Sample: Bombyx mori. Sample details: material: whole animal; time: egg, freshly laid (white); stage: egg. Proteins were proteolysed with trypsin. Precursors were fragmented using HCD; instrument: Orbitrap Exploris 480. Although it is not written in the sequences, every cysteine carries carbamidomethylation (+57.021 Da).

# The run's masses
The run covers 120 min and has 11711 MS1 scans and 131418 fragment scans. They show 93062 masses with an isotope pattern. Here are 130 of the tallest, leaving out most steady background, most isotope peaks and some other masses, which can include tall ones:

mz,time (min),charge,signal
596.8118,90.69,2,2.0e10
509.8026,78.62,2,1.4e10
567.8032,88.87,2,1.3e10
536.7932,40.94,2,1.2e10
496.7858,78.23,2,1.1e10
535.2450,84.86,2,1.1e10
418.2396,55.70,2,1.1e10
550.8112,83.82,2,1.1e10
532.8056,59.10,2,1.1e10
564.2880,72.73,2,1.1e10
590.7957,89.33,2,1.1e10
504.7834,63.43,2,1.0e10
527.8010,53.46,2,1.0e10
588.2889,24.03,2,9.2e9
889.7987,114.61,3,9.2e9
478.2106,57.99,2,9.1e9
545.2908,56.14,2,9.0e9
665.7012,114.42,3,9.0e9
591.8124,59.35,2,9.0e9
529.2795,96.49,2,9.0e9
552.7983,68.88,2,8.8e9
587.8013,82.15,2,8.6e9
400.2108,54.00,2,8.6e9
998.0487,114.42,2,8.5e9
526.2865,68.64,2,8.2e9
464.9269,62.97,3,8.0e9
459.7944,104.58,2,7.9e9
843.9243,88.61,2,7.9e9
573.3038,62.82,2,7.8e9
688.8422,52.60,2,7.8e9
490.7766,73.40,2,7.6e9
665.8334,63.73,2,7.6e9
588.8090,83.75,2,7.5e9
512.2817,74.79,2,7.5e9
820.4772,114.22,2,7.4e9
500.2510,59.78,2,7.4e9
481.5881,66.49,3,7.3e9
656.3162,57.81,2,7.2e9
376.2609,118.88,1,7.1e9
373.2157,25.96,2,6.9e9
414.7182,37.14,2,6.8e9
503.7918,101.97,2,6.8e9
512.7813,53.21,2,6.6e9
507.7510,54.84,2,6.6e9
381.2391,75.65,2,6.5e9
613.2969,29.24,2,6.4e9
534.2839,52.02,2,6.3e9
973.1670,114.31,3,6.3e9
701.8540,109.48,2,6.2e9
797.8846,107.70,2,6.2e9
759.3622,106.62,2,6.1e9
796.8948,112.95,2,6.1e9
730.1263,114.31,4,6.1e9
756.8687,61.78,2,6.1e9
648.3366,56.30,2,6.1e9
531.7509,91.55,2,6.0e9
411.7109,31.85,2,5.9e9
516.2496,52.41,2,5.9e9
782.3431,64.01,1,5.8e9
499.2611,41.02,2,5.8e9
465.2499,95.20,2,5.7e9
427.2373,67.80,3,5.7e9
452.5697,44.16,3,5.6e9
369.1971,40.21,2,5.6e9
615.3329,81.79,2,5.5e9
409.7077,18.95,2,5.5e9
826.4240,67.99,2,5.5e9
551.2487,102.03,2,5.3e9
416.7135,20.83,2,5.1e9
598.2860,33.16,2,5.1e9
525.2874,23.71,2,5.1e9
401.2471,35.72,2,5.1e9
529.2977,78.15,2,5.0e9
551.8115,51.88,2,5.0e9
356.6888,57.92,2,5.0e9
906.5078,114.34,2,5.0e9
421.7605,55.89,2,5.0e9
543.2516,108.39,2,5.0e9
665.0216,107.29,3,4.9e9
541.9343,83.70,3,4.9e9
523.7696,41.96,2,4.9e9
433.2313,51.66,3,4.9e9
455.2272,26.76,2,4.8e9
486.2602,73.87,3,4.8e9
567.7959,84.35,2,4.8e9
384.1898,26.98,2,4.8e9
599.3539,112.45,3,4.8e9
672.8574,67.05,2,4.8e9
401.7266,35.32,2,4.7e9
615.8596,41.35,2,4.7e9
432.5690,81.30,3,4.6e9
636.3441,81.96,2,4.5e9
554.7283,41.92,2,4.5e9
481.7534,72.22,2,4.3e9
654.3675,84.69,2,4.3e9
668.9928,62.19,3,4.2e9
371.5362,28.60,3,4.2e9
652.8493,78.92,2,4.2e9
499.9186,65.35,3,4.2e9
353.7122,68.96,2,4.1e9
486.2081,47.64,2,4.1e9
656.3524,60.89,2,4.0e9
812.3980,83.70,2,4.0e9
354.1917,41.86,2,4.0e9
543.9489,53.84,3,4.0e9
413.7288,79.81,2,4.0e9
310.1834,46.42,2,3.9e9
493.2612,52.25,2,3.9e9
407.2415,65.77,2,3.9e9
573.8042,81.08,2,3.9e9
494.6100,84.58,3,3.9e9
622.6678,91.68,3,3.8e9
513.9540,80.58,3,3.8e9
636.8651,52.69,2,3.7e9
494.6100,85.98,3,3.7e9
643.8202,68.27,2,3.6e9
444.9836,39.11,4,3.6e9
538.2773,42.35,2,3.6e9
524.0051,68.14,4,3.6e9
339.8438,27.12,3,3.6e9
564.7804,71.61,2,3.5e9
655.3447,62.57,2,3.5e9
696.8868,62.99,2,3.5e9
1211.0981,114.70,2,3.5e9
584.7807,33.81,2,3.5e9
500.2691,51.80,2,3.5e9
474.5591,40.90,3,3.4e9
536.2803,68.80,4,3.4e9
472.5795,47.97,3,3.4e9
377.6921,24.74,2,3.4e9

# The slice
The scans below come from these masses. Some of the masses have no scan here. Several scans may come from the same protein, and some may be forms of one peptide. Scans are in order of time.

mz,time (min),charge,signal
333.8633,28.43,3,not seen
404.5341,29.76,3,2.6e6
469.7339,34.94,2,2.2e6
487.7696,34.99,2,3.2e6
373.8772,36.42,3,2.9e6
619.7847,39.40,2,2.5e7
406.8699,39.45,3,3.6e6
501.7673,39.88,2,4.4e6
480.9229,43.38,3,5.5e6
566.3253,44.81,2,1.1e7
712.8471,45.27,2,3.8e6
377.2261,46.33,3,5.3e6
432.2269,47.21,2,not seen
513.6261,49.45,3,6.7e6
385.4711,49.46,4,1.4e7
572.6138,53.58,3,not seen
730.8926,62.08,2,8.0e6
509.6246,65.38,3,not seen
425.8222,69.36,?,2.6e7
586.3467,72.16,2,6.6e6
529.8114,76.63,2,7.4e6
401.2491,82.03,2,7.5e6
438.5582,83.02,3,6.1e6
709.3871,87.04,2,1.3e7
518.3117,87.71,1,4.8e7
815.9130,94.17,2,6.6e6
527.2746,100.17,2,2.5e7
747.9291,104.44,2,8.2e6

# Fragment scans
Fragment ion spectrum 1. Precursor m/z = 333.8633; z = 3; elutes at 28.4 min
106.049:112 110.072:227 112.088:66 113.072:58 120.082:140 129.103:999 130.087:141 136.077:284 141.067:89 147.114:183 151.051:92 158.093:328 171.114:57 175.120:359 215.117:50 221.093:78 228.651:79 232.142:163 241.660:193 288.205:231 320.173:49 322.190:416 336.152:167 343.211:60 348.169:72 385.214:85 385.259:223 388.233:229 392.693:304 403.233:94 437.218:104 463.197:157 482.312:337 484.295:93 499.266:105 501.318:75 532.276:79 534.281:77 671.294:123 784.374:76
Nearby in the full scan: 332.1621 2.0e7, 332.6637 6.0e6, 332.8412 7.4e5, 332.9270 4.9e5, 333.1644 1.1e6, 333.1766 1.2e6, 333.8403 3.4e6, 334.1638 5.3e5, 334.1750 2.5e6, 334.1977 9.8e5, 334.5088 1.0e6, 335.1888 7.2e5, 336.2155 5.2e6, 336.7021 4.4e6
Proposed peptide: IRDVQGVGR
Posterior probability: 0.99
Annotated peaks:
175.120 y1 +R
232.142 y2 +G
388.233 y4 +GV
484.295 b4
158.093 y1-NH3
215.117 y2-NH3
499.266 y5-NH3
112.088 imm R-NH3

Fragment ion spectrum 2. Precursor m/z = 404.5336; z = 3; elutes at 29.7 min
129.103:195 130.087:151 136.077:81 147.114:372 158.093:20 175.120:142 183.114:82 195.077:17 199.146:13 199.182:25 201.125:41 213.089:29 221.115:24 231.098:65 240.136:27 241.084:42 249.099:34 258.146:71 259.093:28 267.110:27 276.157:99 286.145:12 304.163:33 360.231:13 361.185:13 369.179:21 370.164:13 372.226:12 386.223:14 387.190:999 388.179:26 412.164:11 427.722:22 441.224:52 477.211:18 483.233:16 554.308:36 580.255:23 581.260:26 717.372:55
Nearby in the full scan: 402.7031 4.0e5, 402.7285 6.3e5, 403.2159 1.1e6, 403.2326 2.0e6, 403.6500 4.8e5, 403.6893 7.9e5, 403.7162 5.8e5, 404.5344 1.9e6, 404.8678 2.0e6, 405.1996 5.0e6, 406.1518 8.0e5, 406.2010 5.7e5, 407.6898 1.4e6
Proposed peptide: EVEHYIHER
Posterior probability: 0.98
Annotated peaks:
175.120 y1 +R
304.163 y2 +E
441.224 y3 +H
221.115 y3(2+)
554.308 y4 +I
717.372 y5 +Y
427.722 y6(2+) +H
158.093 y1-NH3
483.233 y7-H2O(2+)
477.211 b4-H2O
201.125 a2
136.077 imm Y

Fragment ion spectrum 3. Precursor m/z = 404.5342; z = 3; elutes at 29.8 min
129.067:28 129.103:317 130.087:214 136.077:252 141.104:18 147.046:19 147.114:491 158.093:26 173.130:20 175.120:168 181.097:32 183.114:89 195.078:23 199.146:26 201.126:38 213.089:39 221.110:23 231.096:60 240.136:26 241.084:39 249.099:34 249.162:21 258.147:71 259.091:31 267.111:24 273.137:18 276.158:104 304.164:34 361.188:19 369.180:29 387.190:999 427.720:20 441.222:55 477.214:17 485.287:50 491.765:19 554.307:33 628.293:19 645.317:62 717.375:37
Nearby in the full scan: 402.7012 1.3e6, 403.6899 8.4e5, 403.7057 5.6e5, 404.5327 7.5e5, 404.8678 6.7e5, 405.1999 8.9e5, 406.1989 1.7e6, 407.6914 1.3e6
Same precursor as scan 2 and at about the same time. Recurring here: that scan's y1, y2, y3, y4, y5 and y6(2+).
Proposed peptide: EVEHYIHER
Posterior probability: 0.99
Annotated peaks:
175.120 y1 +R
304.164 y2 +E
441.222 y3 +H
554.307 y4 +I
717.375 y5 +Y
427.720 y6(2+) +H
158.093 y1-NH3
477.214 b4-H2O
201.126 a2
136.077 imm Y

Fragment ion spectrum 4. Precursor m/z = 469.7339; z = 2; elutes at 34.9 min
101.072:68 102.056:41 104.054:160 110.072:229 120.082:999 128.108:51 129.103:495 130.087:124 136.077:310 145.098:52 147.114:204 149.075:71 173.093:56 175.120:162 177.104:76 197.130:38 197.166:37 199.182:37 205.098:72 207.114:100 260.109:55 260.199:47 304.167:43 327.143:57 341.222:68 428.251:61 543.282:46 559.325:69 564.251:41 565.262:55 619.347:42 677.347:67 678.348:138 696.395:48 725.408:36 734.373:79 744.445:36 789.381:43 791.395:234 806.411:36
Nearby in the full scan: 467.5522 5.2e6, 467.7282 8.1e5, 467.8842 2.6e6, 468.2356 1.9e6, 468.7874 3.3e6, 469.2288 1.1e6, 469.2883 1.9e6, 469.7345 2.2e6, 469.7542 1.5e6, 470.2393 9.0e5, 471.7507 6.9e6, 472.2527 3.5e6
Proposed peptide: FGDNSSAIK
Posterior probability: 0.99
Annotated peaks:
147.114 y1 +K
260.199 y2 +I
619.347 y6
734.373 y7 +D
791.395 y8 +G
205.098 b2 +FG
129.103 y1-H2O
130.087 y1-NH3
177.104 a2
120.082 imm F

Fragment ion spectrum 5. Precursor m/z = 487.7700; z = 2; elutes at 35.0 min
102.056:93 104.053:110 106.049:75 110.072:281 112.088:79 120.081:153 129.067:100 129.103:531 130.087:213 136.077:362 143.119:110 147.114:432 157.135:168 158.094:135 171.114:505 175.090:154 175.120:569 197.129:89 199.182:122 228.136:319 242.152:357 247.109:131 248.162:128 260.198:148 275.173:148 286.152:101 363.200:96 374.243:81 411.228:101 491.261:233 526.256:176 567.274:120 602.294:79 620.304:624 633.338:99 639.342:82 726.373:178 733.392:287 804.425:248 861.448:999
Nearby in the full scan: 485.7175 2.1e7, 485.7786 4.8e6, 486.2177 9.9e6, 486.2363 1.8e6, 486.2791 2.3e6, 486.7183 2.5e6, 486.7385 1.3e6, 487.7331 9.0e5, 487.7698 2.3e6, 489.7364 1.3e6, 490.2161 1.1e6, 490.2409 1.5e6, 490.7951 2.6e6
Proposed peptide: IGAIEQSTR
Posterior probability: 0.99
Annotated peaks:
175.120 y1 +R
363.200 y3 +ST
491.261 y4 +Q
620.304 y5 +E
733.392 y6 +I
804.425 y7 +A
861.448 y8 +G
171.114 b2 +IG
242.152 b3 +A
158.094 y1-NH3
602.294 y5-H2O
143.119 a2
129.067 internal GA
102.056 imm E
112.088 imm R-NH3
Probably co-isolated: M[+15.9949]TSIDYTK (2+, m/z 487.73): y1 147.114, y2 248.162, y3 411.228, y4 526.256, y5 639.342, y6 726.373

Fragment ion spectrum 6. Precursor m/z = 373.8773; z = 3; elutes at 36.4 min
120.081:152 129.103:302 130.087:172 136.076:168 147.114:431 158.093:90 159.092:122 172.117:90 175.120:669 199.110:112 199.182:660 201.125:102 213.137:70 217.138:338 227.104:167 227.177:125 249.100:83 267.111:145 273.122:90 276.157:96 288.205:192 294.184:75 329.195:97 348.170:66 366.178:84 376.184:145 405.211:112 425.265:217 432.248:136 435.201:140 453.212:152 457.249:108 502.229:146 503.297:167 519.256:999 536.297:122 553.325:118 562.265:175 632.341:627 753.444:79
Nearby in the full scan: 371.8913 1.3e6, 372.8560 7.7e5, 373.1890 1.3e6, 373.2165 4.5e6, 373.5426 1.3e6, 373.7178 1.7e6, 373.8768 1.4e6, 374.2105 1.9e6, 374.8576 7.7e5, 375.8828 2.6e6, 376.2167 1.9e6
Proposed peptide: HEVSLQHLR isolated at M+1
Posterior probability: 0.99
Annotated peaks:
175.120 y1 +R
288.205 y2 +L
425.265 y3 +H
213.137 y3(2+)
553.325 y4 +Q
753.444 y6 +SL
267.111 b2 +HE
366.178 b3 +V
453.212 b4 +S
158.093 y1-NH3
536.297 y4-NH3
249.100 b2-H2O
348.170 b3-H2O
435.201 b4-H2O

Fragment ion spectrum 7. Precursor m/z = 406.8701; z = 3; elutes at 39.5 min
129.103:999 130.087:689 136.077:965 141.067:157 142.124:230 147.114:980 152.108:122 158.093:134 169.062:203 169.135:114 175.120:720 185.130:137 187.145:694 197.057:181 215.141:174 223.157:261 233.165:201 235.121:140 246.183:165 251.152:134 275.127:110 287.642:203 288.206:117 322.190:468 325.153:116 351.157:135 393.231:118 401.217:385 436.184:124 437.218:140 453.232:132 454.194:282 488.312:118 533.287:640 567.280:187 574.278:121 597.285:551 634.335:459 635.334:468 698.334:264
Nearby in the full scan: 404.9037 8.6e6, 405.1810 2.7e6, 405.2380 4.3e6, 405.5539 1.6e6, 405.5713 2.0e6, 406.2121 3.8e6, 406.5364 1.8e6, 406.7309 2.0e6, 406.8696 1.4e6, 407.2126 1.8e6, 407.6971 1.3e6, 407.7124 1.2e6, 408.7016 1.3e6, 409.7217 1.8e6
Proposed peptide: HIAMMPHPER
Posterior probability: 0.99
Annotated peaks:
175.120 y1 +R
401.217 y3 +PE
635.334 y5 +PH
251.152 b2 +HI
322.190 b3 +A
453.232 b4 +M
158.093 y1-NH3
223.157 a2

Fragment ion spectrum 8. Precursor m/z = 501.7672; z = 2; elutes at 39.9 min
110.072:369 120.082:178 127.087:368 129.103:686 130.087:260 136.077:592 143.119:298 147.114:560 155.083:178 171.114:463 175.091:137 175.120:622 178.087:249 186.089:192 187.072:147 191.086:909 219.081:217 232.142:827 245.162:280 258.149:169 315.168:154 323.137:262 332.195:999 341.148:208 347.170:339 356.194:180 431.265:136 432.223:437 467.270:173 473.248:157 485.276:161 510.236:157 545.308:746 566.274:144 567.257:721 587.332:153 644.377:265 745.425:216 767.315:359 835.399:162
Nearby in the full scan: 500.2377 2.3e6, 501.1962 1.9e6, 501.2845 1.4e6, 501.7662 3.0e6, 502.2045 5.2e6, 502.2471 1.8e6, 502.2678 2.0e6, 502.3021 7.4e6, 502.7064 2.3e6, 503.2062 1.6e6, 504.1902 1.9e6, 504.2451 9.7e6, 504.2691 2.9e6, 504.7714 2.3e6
Proposed peptide: EGATVIAADR
Posterior probability: 0.99
Annotated peaks:
175.120 y1 +R
432.223 y4 +AAD
545.308 y5 +I
644.377 y6 +V
745.425 y7 +T
187.072 b2 +EG
341.148 b4-H2O

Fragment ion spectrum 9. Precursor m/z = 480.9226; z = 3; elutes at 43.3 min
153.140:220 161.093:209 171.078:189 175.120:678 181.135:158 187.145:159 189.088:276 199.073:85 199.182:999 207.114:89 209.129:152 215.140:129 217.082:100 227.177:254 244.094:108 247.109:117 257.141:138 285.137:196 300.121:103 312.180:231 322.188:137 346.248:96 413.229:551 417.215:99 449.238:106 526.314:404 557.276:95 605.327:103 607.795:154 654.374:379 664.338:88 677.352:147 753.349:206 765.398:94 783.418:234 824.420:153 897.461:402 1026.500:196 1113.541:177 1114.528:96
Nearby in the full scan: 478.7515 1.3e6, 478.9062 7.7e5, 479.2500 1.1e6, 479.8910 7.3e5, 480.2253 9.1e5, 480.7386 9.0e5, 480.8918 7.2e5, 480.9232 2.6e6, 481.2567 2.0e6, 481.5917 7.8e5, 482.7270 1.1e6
Proposed peptide: ILTSENEQLTHR
Posterior probability: 0.99
Annotated peaks:
175.120 y1 +R
312.180 y2 +H
413.229 y3 +T
526.314 y4 +L
654.374 y5 +Q
783.418 y6 +E
897.461 y7 +N
449.238 y7(2+)
1026.500 y8 +E
1113.541 y9 +S
557.276 y9(2+)
607.795 y10(2+) +T
664.338 y11(2+) +L
227.177 b2 +IL
199.182 a2
161.093 internal TS-CO
171.078 internal TS-H2O
187.145 internal LT-CO
189.088 internal TS
199.073 internal SE-H2O
215.140 internal LT
217.082 internal SE
244.094 internal EN

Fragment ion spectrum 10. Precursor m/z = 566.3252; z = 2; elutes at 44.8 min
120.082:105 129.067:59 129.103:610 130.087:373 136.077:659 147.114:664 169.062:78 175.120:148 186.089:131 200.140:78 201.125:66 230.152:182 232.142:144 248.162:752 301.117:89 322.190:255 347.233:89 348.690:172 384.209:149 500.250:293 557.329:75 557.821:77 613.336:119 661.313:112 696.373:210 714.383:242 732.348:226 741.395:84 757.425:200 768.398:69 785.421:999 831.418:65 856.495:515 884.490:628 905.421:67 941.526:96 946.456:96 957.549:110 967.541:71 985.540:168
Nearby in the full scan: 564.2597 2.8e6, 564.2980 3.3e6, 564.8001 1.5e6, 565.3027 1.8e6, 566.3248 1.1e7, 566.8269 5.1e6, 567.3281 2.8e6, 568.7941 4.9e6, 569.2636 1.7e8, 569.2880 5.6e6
Proposed peptide: RVEDLTAVTK
Posterior probability: 0.99
Annotated peaks:
147.114 y1 +K
248.162 y2 +T
347.233 y3 +V
500.250 b4
613.336 b5 +L
714.383 b6 +T
785.421 b7 +A
884.490 b8 +V
985.540 b9 +T
129.103 y1-H2O
130.087 y1-NH3
230.152 y2-H2O
696.373 b6-H2O
348.690 b6-H2O(2+)
768.398 b7-NH3
384.209 b7-H2O(2+)
757.425 a7
856.495 a8
957.549 a9
201.125 internal VT

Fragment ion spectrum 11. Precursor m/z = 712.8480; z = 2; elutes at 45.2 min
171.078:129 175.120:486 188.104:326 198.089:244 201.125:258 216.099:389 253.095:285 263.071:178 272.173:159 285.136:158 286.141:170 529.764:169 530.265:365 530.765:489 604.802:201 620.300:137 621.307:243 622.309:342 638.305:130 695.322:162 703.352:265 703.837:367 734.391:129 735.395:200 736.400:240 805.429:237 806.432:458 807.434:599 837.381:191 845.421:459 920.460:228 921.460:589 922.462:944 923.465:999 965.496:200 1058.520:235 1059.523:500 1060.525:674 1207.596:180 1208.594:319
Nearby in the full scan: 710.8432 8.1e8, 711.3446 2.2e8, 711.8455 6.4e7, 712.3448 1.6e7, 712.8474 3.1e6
Proposed peptide: DLTEKQEEFER isolated at M+1
Posterior probability: 0.30
Could also be: M[+15.9949]AMRGAGVAGSGTSR (confidence 0.20)
Annotated peaks, assuming the first:
175.120 y1 +R
837.381 y6
201.125 a2
703.837 precursor-NH3(2+)

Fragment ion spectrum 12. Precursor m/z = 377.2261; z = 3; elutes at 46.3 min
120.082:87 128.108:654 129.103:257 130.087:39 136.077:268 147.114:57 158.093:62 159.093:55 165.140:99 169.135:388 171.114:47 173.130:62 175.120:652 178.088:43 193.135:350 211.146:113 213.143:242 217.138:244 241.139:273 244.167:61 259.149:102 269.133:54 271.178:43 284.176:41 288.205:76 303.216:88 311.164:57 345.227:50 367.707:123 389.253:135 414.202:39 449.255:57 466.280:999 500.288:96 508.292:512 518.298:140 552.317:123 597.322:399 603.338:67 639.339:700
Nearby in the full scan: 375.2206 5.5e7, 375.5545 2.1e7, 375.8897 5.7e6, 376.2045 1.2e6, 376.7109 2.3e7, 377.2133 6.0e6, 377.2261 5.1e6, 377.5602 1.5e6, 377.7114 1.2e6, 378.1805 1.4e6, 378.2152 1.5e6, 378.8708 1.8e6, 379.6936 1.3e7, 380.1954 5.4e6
Proposed peptide: LKQELETLR
Posterior probability: 0.99
Annotated peaks:
175.120 y1 +R
288.205 y2 +L
389.253 y3 +T
518.298 y4 +E
158.093 y1-NH3
271.178 y2-NH3
500.288 y4-H2O
241.139 b4-H2O(2+)

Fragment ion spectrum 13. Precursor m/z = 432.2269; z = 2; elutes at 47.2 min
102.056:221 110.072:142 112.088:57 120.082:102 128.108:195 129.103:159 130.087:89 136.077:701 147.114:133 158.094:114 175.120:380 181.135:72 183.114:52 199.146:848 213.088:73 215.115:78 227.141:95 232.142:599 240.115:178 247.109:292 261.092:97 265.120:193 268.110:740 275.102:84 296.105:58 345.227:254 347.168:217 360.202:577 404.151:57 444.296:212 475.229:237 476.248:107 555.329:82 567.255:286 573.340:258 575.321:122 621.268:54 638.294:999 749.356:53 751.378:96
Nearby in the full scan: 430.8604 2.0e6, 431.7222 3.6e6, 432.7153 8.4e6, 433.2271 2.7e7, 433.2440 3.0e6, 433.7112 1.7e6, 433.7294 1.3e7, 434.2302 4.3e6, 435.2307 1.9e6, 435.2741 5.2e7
Proposed peptide: INEDLMK isolated at M+1
Posterior probability: 0.35
Annotated peaks:
147.114 y1 +K
749.356 y6
129.103 y1-H2O
130.087 y1-NH3
102.056 imm E

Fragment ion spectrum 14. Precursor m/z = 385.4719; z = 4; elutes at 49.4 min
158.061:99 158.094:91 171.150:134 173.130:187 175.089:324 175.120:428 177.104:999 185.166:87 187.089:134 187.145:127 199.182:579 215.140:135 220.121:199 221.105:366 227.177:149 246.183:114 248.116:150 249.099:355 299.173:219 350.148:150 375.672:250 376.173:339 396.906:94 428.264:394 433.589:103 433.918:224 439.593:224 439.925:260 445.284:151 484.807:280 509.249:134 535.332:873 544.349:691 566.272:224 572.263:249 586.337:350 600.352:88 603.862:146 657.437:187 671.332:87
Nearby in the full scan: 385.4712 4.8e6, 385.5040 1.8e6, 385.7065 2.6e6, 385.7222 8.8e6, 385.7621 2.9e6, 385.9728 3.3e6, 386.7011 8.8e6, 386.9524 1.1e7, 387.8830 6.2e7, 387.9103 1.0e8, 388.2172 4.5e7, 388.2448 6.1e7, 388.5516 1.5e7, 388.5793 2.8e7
Proposed peptide: GFQHTILRPTNVR
Posterior probability: 0.99
Annotated peaks:
175.120 y1 +R
586.337 y5
428.264 y7(2+) +LR
484.807 y8(2+) +I
535.332 y9(2+) +T
603.862 y10(2+) +H
158.094 y1-NH3
187.089 b2-H2O
177.104 a2

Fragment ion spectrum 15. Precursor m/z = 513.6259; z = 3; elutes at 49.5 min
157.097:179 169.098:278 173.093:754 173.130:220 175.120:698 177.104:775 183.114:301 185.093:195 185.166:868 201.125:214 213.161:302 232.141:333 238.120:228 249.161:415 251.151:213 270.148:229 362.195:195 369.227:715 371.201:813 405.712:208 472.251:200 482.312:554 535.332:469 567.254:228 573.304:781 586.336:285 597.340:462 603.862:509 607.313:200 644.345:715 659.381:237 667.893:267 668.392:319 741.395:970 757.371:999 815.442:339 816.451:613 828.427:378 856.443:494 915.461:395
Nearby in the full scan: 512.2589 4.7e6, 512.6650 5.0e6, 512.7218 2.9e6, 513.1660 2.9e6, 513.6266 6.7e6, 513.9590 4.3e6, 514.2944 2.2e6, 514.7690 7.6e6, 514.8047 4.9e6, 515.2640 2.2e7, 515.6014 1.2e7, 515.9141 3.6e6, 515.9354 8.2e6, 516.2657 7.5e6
Same neutral mass as scan 14, at another charge and at about the same time. The peaks in common include that scan's y1, y5, y9(2+) and y10(2+).
Proposed peptide: GFQHTILRPTNVR
Posterior probability: 0.90
Annotated peaks:
175.120 y1 +R
586.336 y5
535.332 y9(2+)
603.862 y10(2+) +H
667.893 y11(2+) +Q
472.251 y4-NH3
659.381 y11-NH3(2+)
177.104 a2
668.392 y11(2+) iso1

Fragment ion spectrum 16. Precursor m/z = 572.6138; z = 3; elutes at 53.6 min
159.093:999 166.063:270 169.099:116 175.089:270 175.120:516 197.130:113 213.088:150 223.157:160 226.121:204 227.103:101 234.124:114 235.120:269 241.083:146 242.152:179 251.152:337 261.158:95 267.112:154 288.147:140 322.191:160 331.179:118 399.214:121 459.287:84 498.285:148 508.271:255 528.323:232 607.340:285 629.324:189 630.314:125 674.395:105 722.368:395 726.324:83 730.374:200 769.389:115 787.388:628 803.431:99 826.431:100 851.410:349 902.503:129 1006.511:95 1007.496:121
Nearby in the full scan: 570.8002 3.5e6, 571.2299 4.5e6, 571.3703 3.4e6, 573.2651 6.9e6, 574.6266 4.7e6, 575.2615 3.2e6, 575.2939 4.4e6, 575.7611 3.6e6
Proposed peptide: IHENENKEDVWFR
Posterior probability: 0.99
Annotated peaks:
175.120 y1 +R
322.191 y2 +F
508.271 y3 +W
607.340 y4 +V
722.368 y5 +D
851.410 y6 +E
251.152 b2 +IH
223.157 a2
267.112 internal HE
159.093 imm W

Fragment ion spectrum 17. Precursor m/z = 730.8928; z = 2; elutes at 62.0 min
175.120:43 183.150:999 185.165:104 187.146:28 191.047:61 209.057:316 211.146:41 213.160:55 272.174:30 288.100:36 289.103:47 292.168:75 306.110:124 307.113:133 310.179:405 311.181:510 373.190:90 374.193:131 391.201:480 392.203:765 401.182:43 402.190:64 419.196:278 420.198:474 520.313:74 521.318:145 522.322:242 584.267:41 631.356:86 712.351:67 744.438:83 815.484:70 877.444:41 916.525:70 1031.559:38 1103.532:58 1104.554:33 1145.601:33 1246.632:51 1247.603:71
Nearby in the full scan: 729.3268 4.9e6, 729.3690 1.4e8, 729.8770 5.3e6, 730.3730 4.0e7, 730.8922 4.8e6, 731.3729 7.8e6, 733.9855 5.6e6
Proposed peptide: LTTNDTALSQQLR
Posterior probability: 0.90
Annotated peaks:
175.120 y1 +R
631.356 y5
744.438 y6 +L
815.484 y7 +A
916.525 y8 +T
1031.559 y9 +D
1145.601 y10 +N
1246.632 y11 +T
187.146 a2

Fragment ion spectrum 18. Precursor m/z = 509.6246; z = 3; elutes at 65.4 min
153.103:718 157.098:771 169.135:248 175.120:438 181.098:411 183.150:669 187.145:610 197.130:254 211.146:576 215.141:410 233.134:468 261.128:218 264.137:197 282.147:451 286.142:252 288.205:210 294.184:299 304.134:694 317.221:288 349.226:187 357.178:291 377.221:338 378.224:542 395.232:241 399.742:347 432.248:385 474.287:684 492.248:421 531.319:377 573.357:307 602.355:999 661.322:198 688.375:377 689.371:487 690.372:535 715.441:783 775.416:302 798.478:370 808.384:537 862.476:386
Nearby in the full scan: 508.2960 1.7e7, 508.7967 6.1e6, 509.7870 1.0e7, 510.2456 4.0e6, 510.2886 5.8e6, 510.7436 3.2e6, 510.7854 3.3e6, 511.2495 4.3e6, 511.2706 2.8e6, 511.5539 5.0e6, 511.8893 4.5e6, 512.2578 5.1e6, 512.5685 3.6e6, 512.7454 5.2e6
Proposed peptide: KPPCIIVNSAGITR isolated at M+1
Posterior probability: 0.25
Annotated peaks:
175.120 y1 +R
690.372 y13-H2O(2+)
153.103 b3-H2O(2+)

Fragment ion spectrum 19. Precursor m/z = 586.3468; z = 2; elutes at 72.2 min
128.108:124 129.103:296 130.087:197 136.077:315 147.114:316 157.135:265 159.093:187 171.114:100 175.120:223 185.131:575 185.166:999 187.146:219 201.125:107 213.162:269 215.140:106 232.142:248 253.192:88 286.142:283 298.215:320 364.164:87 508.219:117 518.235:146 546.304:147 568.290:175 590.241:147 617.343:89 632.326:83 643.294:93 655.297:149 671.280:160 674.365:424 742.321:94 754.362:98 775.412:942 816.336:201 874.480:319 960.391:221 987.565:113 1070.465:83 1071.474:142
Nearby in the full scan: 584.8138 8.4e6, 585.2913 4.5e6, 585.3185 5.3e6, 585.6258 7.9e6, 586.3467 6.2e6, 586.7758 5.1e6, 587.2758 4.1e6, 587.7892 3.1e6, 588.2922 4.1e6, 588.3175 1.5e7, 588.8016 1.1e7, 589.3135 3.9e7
Proposed peptide: LALVTGAGSGIGR
Posterior probability: 0.99
Annotated peaks:
175.120 y1 +R
232.142 y2 +G
546.304 y6
617.343 y7 +A
674.365 y8 +G
775.412 y9 +T
874.480 y10 +V
987.565 y11 +L
185.131 b2 +LA
298.215 b3 +L
157.135 a2

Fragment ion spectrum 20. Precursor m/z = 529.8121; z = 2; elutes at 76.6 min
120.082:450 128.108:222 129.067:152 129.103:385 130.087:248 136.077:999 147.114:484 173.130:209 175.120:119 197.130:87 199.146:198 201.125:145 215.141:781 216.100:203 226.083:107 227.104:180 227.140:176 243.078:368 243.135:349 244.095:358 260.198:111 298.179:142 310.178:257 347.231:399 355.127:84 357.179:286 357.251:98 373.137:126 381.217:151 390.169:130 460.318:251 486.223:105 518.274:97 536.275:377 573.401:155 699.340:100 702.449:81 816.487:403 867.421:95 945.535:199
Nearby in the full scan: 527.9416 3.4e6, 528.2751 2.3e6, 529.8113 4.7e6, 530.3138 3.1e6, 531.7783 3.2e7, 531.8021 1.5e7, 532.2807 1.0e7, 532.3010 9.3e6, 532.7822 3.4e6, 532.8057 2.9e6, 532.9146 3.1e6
Proposed peptide: LENEIISLK
Posterior probability: 0.99
Annotated peaks:
147.114 y1 +K
260.198 y2 +L
347.231 y3 +S
460.318 y4 +I
573.401 y5 +I
702.449 y6 +E
816.487 y7 +N
945.535 y8 +E
243.135 b2 +LE
357.179 b3 +N
486.223 b4 +E
129.103 y1-H2O
130.087 y1-NH3
215.141 a2
355.127 internal ENE-H2O
373.137 internal ENE

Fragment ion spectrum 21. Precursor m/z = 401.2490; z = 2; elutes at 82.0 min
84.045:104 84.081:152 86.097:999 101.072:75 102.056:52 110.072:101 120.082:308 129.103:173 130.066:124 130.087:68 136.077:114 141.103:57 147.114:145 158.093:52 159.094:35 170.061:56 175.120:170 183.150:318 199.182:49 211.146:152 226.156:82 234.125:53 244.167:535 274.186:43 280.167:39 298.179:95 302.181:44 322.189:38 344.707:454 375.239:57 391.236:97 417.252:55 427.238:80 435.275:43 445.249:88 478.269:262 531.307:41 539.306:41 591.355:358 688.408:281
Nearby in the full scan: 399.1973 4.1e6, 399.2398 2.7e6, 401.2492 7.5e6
Proposed peptide: LPLSFPK
Posterior probability: 0.98
Annotated peaks:
147.114 y1 +K
244.167 y2 +P
391.236 y3 +F
478.269 y4 +S
591.355 y5 +L
688.408 y6 +P
344.707 y6(2+)
211.146 b2 +LP
129.103 y1-H2O
130.087 y1-NH3
226.156 y2-H2O
183.150 a2
280.167 internal PLS-H2O
298.179 internal PLS
445.249 internal PLSF
84.081 imm K-NH3
86.097 imm L/I
120.082 imm F

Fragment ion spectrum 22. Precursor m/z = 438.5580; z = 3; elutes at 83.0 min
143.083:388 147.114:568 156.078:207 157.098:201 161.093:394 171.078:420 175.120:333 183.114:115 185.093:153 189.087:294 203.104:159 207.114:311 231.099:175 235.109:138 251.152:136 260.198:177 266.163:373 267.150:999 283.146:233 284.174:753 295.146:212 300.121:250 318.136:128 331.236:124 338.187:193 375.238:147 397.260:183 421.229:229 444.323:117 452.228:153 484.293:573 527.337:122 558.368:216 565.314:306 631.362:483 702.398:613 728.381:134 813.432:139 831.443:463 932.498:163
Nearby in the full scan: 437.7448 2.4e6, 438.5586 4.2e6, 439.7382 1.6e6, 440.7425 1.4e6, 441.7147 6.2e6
Proposed peptide: FFSTEAFSLHK
Posterior probability: 0.99
Annotated peaks:
147.114 y1 +K
284.174 y2 +H
397.260 y3 +L
484.293 y4 +S
631.362 y5 +F
702.398 y6 +A
831.443 y7 +E
932.498 y8 +T
295.146 b2 +FF
266.163 y2-H2O
813.432 y7-H2O
267.150 a2
161.093 internal ST-CO
171.078 internal ST-H2O
189.087 internal ST
203.104 internal TE-CO
207.114 internal FS-CO
231.099 internal TE
235.109 internal FS
251.152 internal LH
338.187 internal SLH

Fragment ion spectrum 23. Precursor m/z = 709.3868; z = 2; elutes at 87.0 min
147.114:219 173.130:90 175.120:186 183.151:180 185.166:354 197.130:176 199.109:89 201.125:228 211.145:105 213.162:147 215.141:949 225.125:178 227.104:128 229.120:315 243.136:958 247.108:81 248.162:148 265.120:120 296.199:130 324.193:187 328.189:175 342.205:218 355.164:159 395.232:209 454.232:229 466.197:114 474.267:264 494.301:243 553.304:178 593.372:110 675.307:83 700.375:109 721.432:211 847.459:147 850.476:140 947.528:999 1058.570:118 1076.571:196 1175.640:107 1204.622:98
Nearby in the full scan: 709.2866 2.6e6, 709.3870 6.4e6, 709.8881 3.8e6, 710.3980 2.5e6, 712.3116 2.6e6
Proposed peptide: ELVEPEGAVVFTK
Posterior probability: 0.99
Annotated peaks:
147.114 y1 +K
248.162 y2 +T
395.232 y3 +F
494.301 y4 +V
593.372 y5 +V
721.432 y7 +GA
850.476 y8 +E
947.528 y9 +P
474.267 y9(2+)
1076.571 y10 +E
1175.640 y11 +V
243.136 b2 +EL
342.205 b3 +V
1058.570 y10-H2O
225.125 b2-H2O
324.193 b3-H2O
215.141 a2
185.166 internal LV-CO
199.109 internal EP-CO
201.125 internal VE-CO
213.162 internal LV
227.104 internal EP
229.120 internal VE
355.164 internal PEGA
454.232 internal PEGAV
553.304 internal PEGAVV

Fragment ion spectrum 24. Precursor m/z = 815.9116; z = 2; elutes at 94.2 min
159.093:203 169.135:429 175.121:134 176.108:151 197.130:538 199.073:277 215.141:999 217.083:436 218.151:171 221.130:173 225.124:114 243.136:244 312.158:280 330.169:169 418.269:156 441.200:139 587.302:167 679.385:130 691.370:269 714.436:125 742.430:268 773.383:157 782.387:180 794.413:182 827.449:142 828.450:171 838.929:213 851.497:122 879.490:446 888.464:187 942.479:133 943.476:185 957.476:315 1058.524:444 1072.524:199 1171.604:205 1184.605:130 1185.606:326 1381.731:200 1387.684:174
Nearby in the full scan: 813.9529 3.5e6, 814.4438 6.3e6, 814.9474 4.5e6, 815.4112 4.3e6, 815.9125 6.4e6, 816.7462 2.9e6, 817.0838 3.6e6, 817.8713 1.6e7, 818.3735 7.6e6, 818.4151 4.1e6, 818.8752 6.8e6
Proposed peptide: EISELTYDNFSIAK isolated at M+1
Posterior probability: 0.99
Annotated peaks:
218.151 y2 +AK
418.269 y4 +SI
679.385 y6 +NF
794.413 y7 +D
957.476 y8 +Y
1058.524 y9 +T
1171.604 y10 +L
1387.684 y12 +SE
243.136 b2 +EI
330.169 b3 +S
225.124 b2-H2O
312.158 b3-H2O
441.200 b4-H2O
215.141 a2

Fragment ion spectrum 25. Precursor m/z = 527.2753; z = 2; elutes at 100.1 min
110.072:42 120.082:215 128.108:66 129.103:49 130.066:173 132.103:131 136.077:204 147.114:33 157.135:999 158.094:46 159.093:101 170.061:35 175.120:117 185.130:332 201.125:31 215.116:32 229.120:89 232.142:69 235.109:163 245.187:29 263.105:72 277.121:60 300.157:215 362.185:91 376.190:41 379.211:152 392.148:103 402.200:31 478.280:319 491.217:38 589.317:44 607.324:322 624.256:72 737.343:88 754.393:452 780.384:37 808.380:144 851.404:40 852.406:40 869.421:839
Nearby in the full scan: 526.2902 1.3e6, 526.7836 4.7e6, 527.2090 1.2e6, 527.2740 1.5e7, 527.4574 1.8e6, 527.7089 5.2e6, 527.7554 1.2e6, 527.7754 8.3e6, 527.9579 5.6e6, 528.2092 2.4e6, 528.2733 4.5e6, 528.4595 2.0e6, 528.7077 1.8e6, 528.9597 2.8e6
Proposed peptide: ALDFEVFGR
Posterior probability: 0.99
Annotated peaks:
175.120 y1 +R
232.142 y2 +G
379.211 y3 +F
478.280 y4 +V
607.324 y5 +E
754.393 y6 +F
869.421 y7 +D
185.130 b2 +AL
300.157 b3 +D
158.094 y1-NH3
215.116 y2-NH3
362.185 y3-NH3
589.317 y5-H2O
851.404 y7-H2O
157.135 a2
201.125 internal LD-CO
229.120 internal LD
235.109 internal DF-CO
263.105 internal DF
277.121 internal FE
376.190 internal LDF
392.148 internal DFE
491.217 internal DFEV
120.082 imm F
852.406 y7-H2O iso1

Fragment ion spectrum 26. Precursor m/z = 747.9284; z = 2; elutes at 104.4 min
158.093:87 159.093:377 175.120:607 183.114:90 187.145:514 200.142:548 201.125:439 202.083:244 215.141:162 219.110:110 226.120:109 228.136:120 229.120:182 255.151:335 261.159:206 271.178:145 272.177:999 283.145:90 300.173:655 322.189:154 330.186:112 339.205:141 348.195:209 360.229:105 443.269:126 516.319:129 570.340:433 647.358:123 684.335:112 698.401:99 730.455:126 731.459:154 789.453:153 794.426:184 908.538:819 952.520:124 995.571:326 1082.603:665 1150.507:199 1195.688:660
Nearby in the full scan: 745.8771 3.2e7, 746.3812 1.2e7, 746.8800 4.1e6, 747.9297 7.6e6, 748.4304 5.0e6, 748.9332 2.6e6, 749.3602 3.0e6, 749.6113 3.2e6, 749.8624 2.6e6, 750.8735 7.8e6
Proposed peptide: WLLSSPLQPQAVR
Posterior probability: 0.99
Annotated peaks:
175.120 y1 +R
570.340 y5
698.401 y6 +Q
908.538 y8 +PL
995.571 y9 +S
1082.603 y10 +S
1195.688 y11 +L
300.173 b2 +WL
158.093 y1-NH3
272.177 a2
183.114 internal LS-H2O
201.125 internal LS
226.120 internal QP
339.205 internal PLQ
159.093 imm W

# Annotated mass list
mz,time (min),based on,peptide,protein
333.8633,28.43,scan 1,IRDVQGVGR,Phosphoribosylformylglycinamidine synthase (A0A8R1WNH8)
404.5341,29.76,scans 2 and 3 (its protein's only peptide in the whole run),EVEHYIHER,Tetraspanin (A0A8R2AGB1) (rests on one peptide)
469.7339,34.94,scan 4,FGDNSSAIK,Phosphoribosylformylglycinamidine synthase (A0A8R1WNH8)
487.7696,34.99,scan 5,IGAIEQSTR,Nucleoprotein TPR (A0A8R2R108)
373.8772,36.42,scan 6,HEVSLQHLR isolated at M+1,Nucleoprotein TPR (A0A8R2R108)
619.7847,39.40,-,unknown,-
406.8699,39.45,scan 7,HIAMMPHPER,Phosphoribosylformylglycinamidine synthase (A0A8R1WNH8)
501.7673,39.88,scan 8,EGATVIAADR,(3R)-3-hydroxyacyl-CoA dehydrogenase (A0A8R1WIH7)
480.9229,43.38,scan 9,ILTSENEQLTHR,Nucleoprotein TPR (A0A8R2R108)
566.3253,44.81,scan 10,RVEDLTAVTK,Nucleoprotein TPR (A0A8R2R108)
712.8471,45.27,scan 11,DLTEKQEEFER isolated at M+1 (only a guess),"Nucleoprotein TPR (A0A8R2R108), if the peptide is right"
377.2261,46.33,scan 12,LKQELETLR,Nucleoprotein TPR (A0A8R2R108)
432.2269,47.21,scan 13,INEDLMK isolated at M+1 (only a guess),"Nucleoprotein TPR (A0A8R2R108), if the peptide is right"
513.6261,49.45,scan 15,GFQHTILRPTNVR,Phosphoribosylformylglycinamidine synthase (A0A8R1WNH8)
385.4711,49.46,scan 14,GFQHTILRPTNVR,Phosphoribosylformylglycinamidine synthase (A0A8R1WNH8)
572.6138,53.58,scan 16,IHENENKEDVWFR,Phosphoribosylformylglycinamidine synthase (A0A8R1WNH8)
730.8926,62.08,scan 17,LTTNDTALSQQLR,Nucleoprotein TPR (A0A8R2R108)
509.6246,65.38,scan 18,KPPCIIVNSAGITR isolated at M+1 (only a guess),"(3R)-3-hydroxyacyl-CoA dehydrogenase (A0A8R1WIH7), if the peptide is right"
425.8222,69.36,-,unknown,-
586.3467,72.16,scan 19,LALVTGAGSGIGR,(3R)-3-hydroxyacyl-CoA dehydrogenase (A0A8R1WIH7)
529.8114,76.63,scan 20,LENEIISLK,Nucleoprotein TPR (A0A8R2R108)
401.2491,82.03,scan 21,LPLSFPK,Phosphoribosylformylglycinamidine synthase (A0A8R1WNH8)
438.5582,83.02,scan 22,FFSTEAFSLHK,Phosphoribosylformylglycinamidine synthase (A0A8R1WNH8)
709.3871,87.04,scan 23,ELVEPEGAVVFTK,Phosphoribosylformylglycinamidine synthase (A0A8R1WNH8)
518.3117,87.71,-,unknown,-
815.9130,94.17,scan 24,EISELTYDNFSIAK isolated at M+1,Acylphosphatase (A0A8R2R520)
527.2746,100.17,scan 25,ALDFEVFGR,Acylphosphatase (A0A8R2R520)
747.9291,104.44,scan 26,WLLSSPLQPQAVR,Phosphoribosylformylglycinamidine synthase (A0A8R1WNH8)

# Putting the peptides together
- Scans 1, 4, 7, 14, 15, 16, 21, 22, 23 and 26: 9 peptides of Phosphoribosylformylglycinamidine synthase (A0A8R1WNH8). These scans cover residues 6-16, 61-73, 276-297, 338-346, 536-548, 660-666, 1207-1219 and 1290-1299 of its 1340 residues.
- Scans 5, 6, 9, 10, 12, 17 and 20: 7 peptides of Nucleoprotein TPR (A0A8R2R108). These scans cover residues 114-122, 149-161, 769-777, 1143-1154, 1306-1315, 1549-1557 and 1599-1607 of its 2215 residues. Scans 11 and 13 may belong here too.
- Scans 8 and 19: 2 peptides of (3R)-3-hydroxyacyl-CoA dehydrogenase (A0A8R1WIH7). These scans cover residues 10-22 and 31-40 of its 255 residues. Scan 18 may belong here too.
- Scans 24 and 25: 2 peptides of Acylphosphatase (A0A8R2R520). These scans cover residues 4-12 and 81-94 of its 96 residues.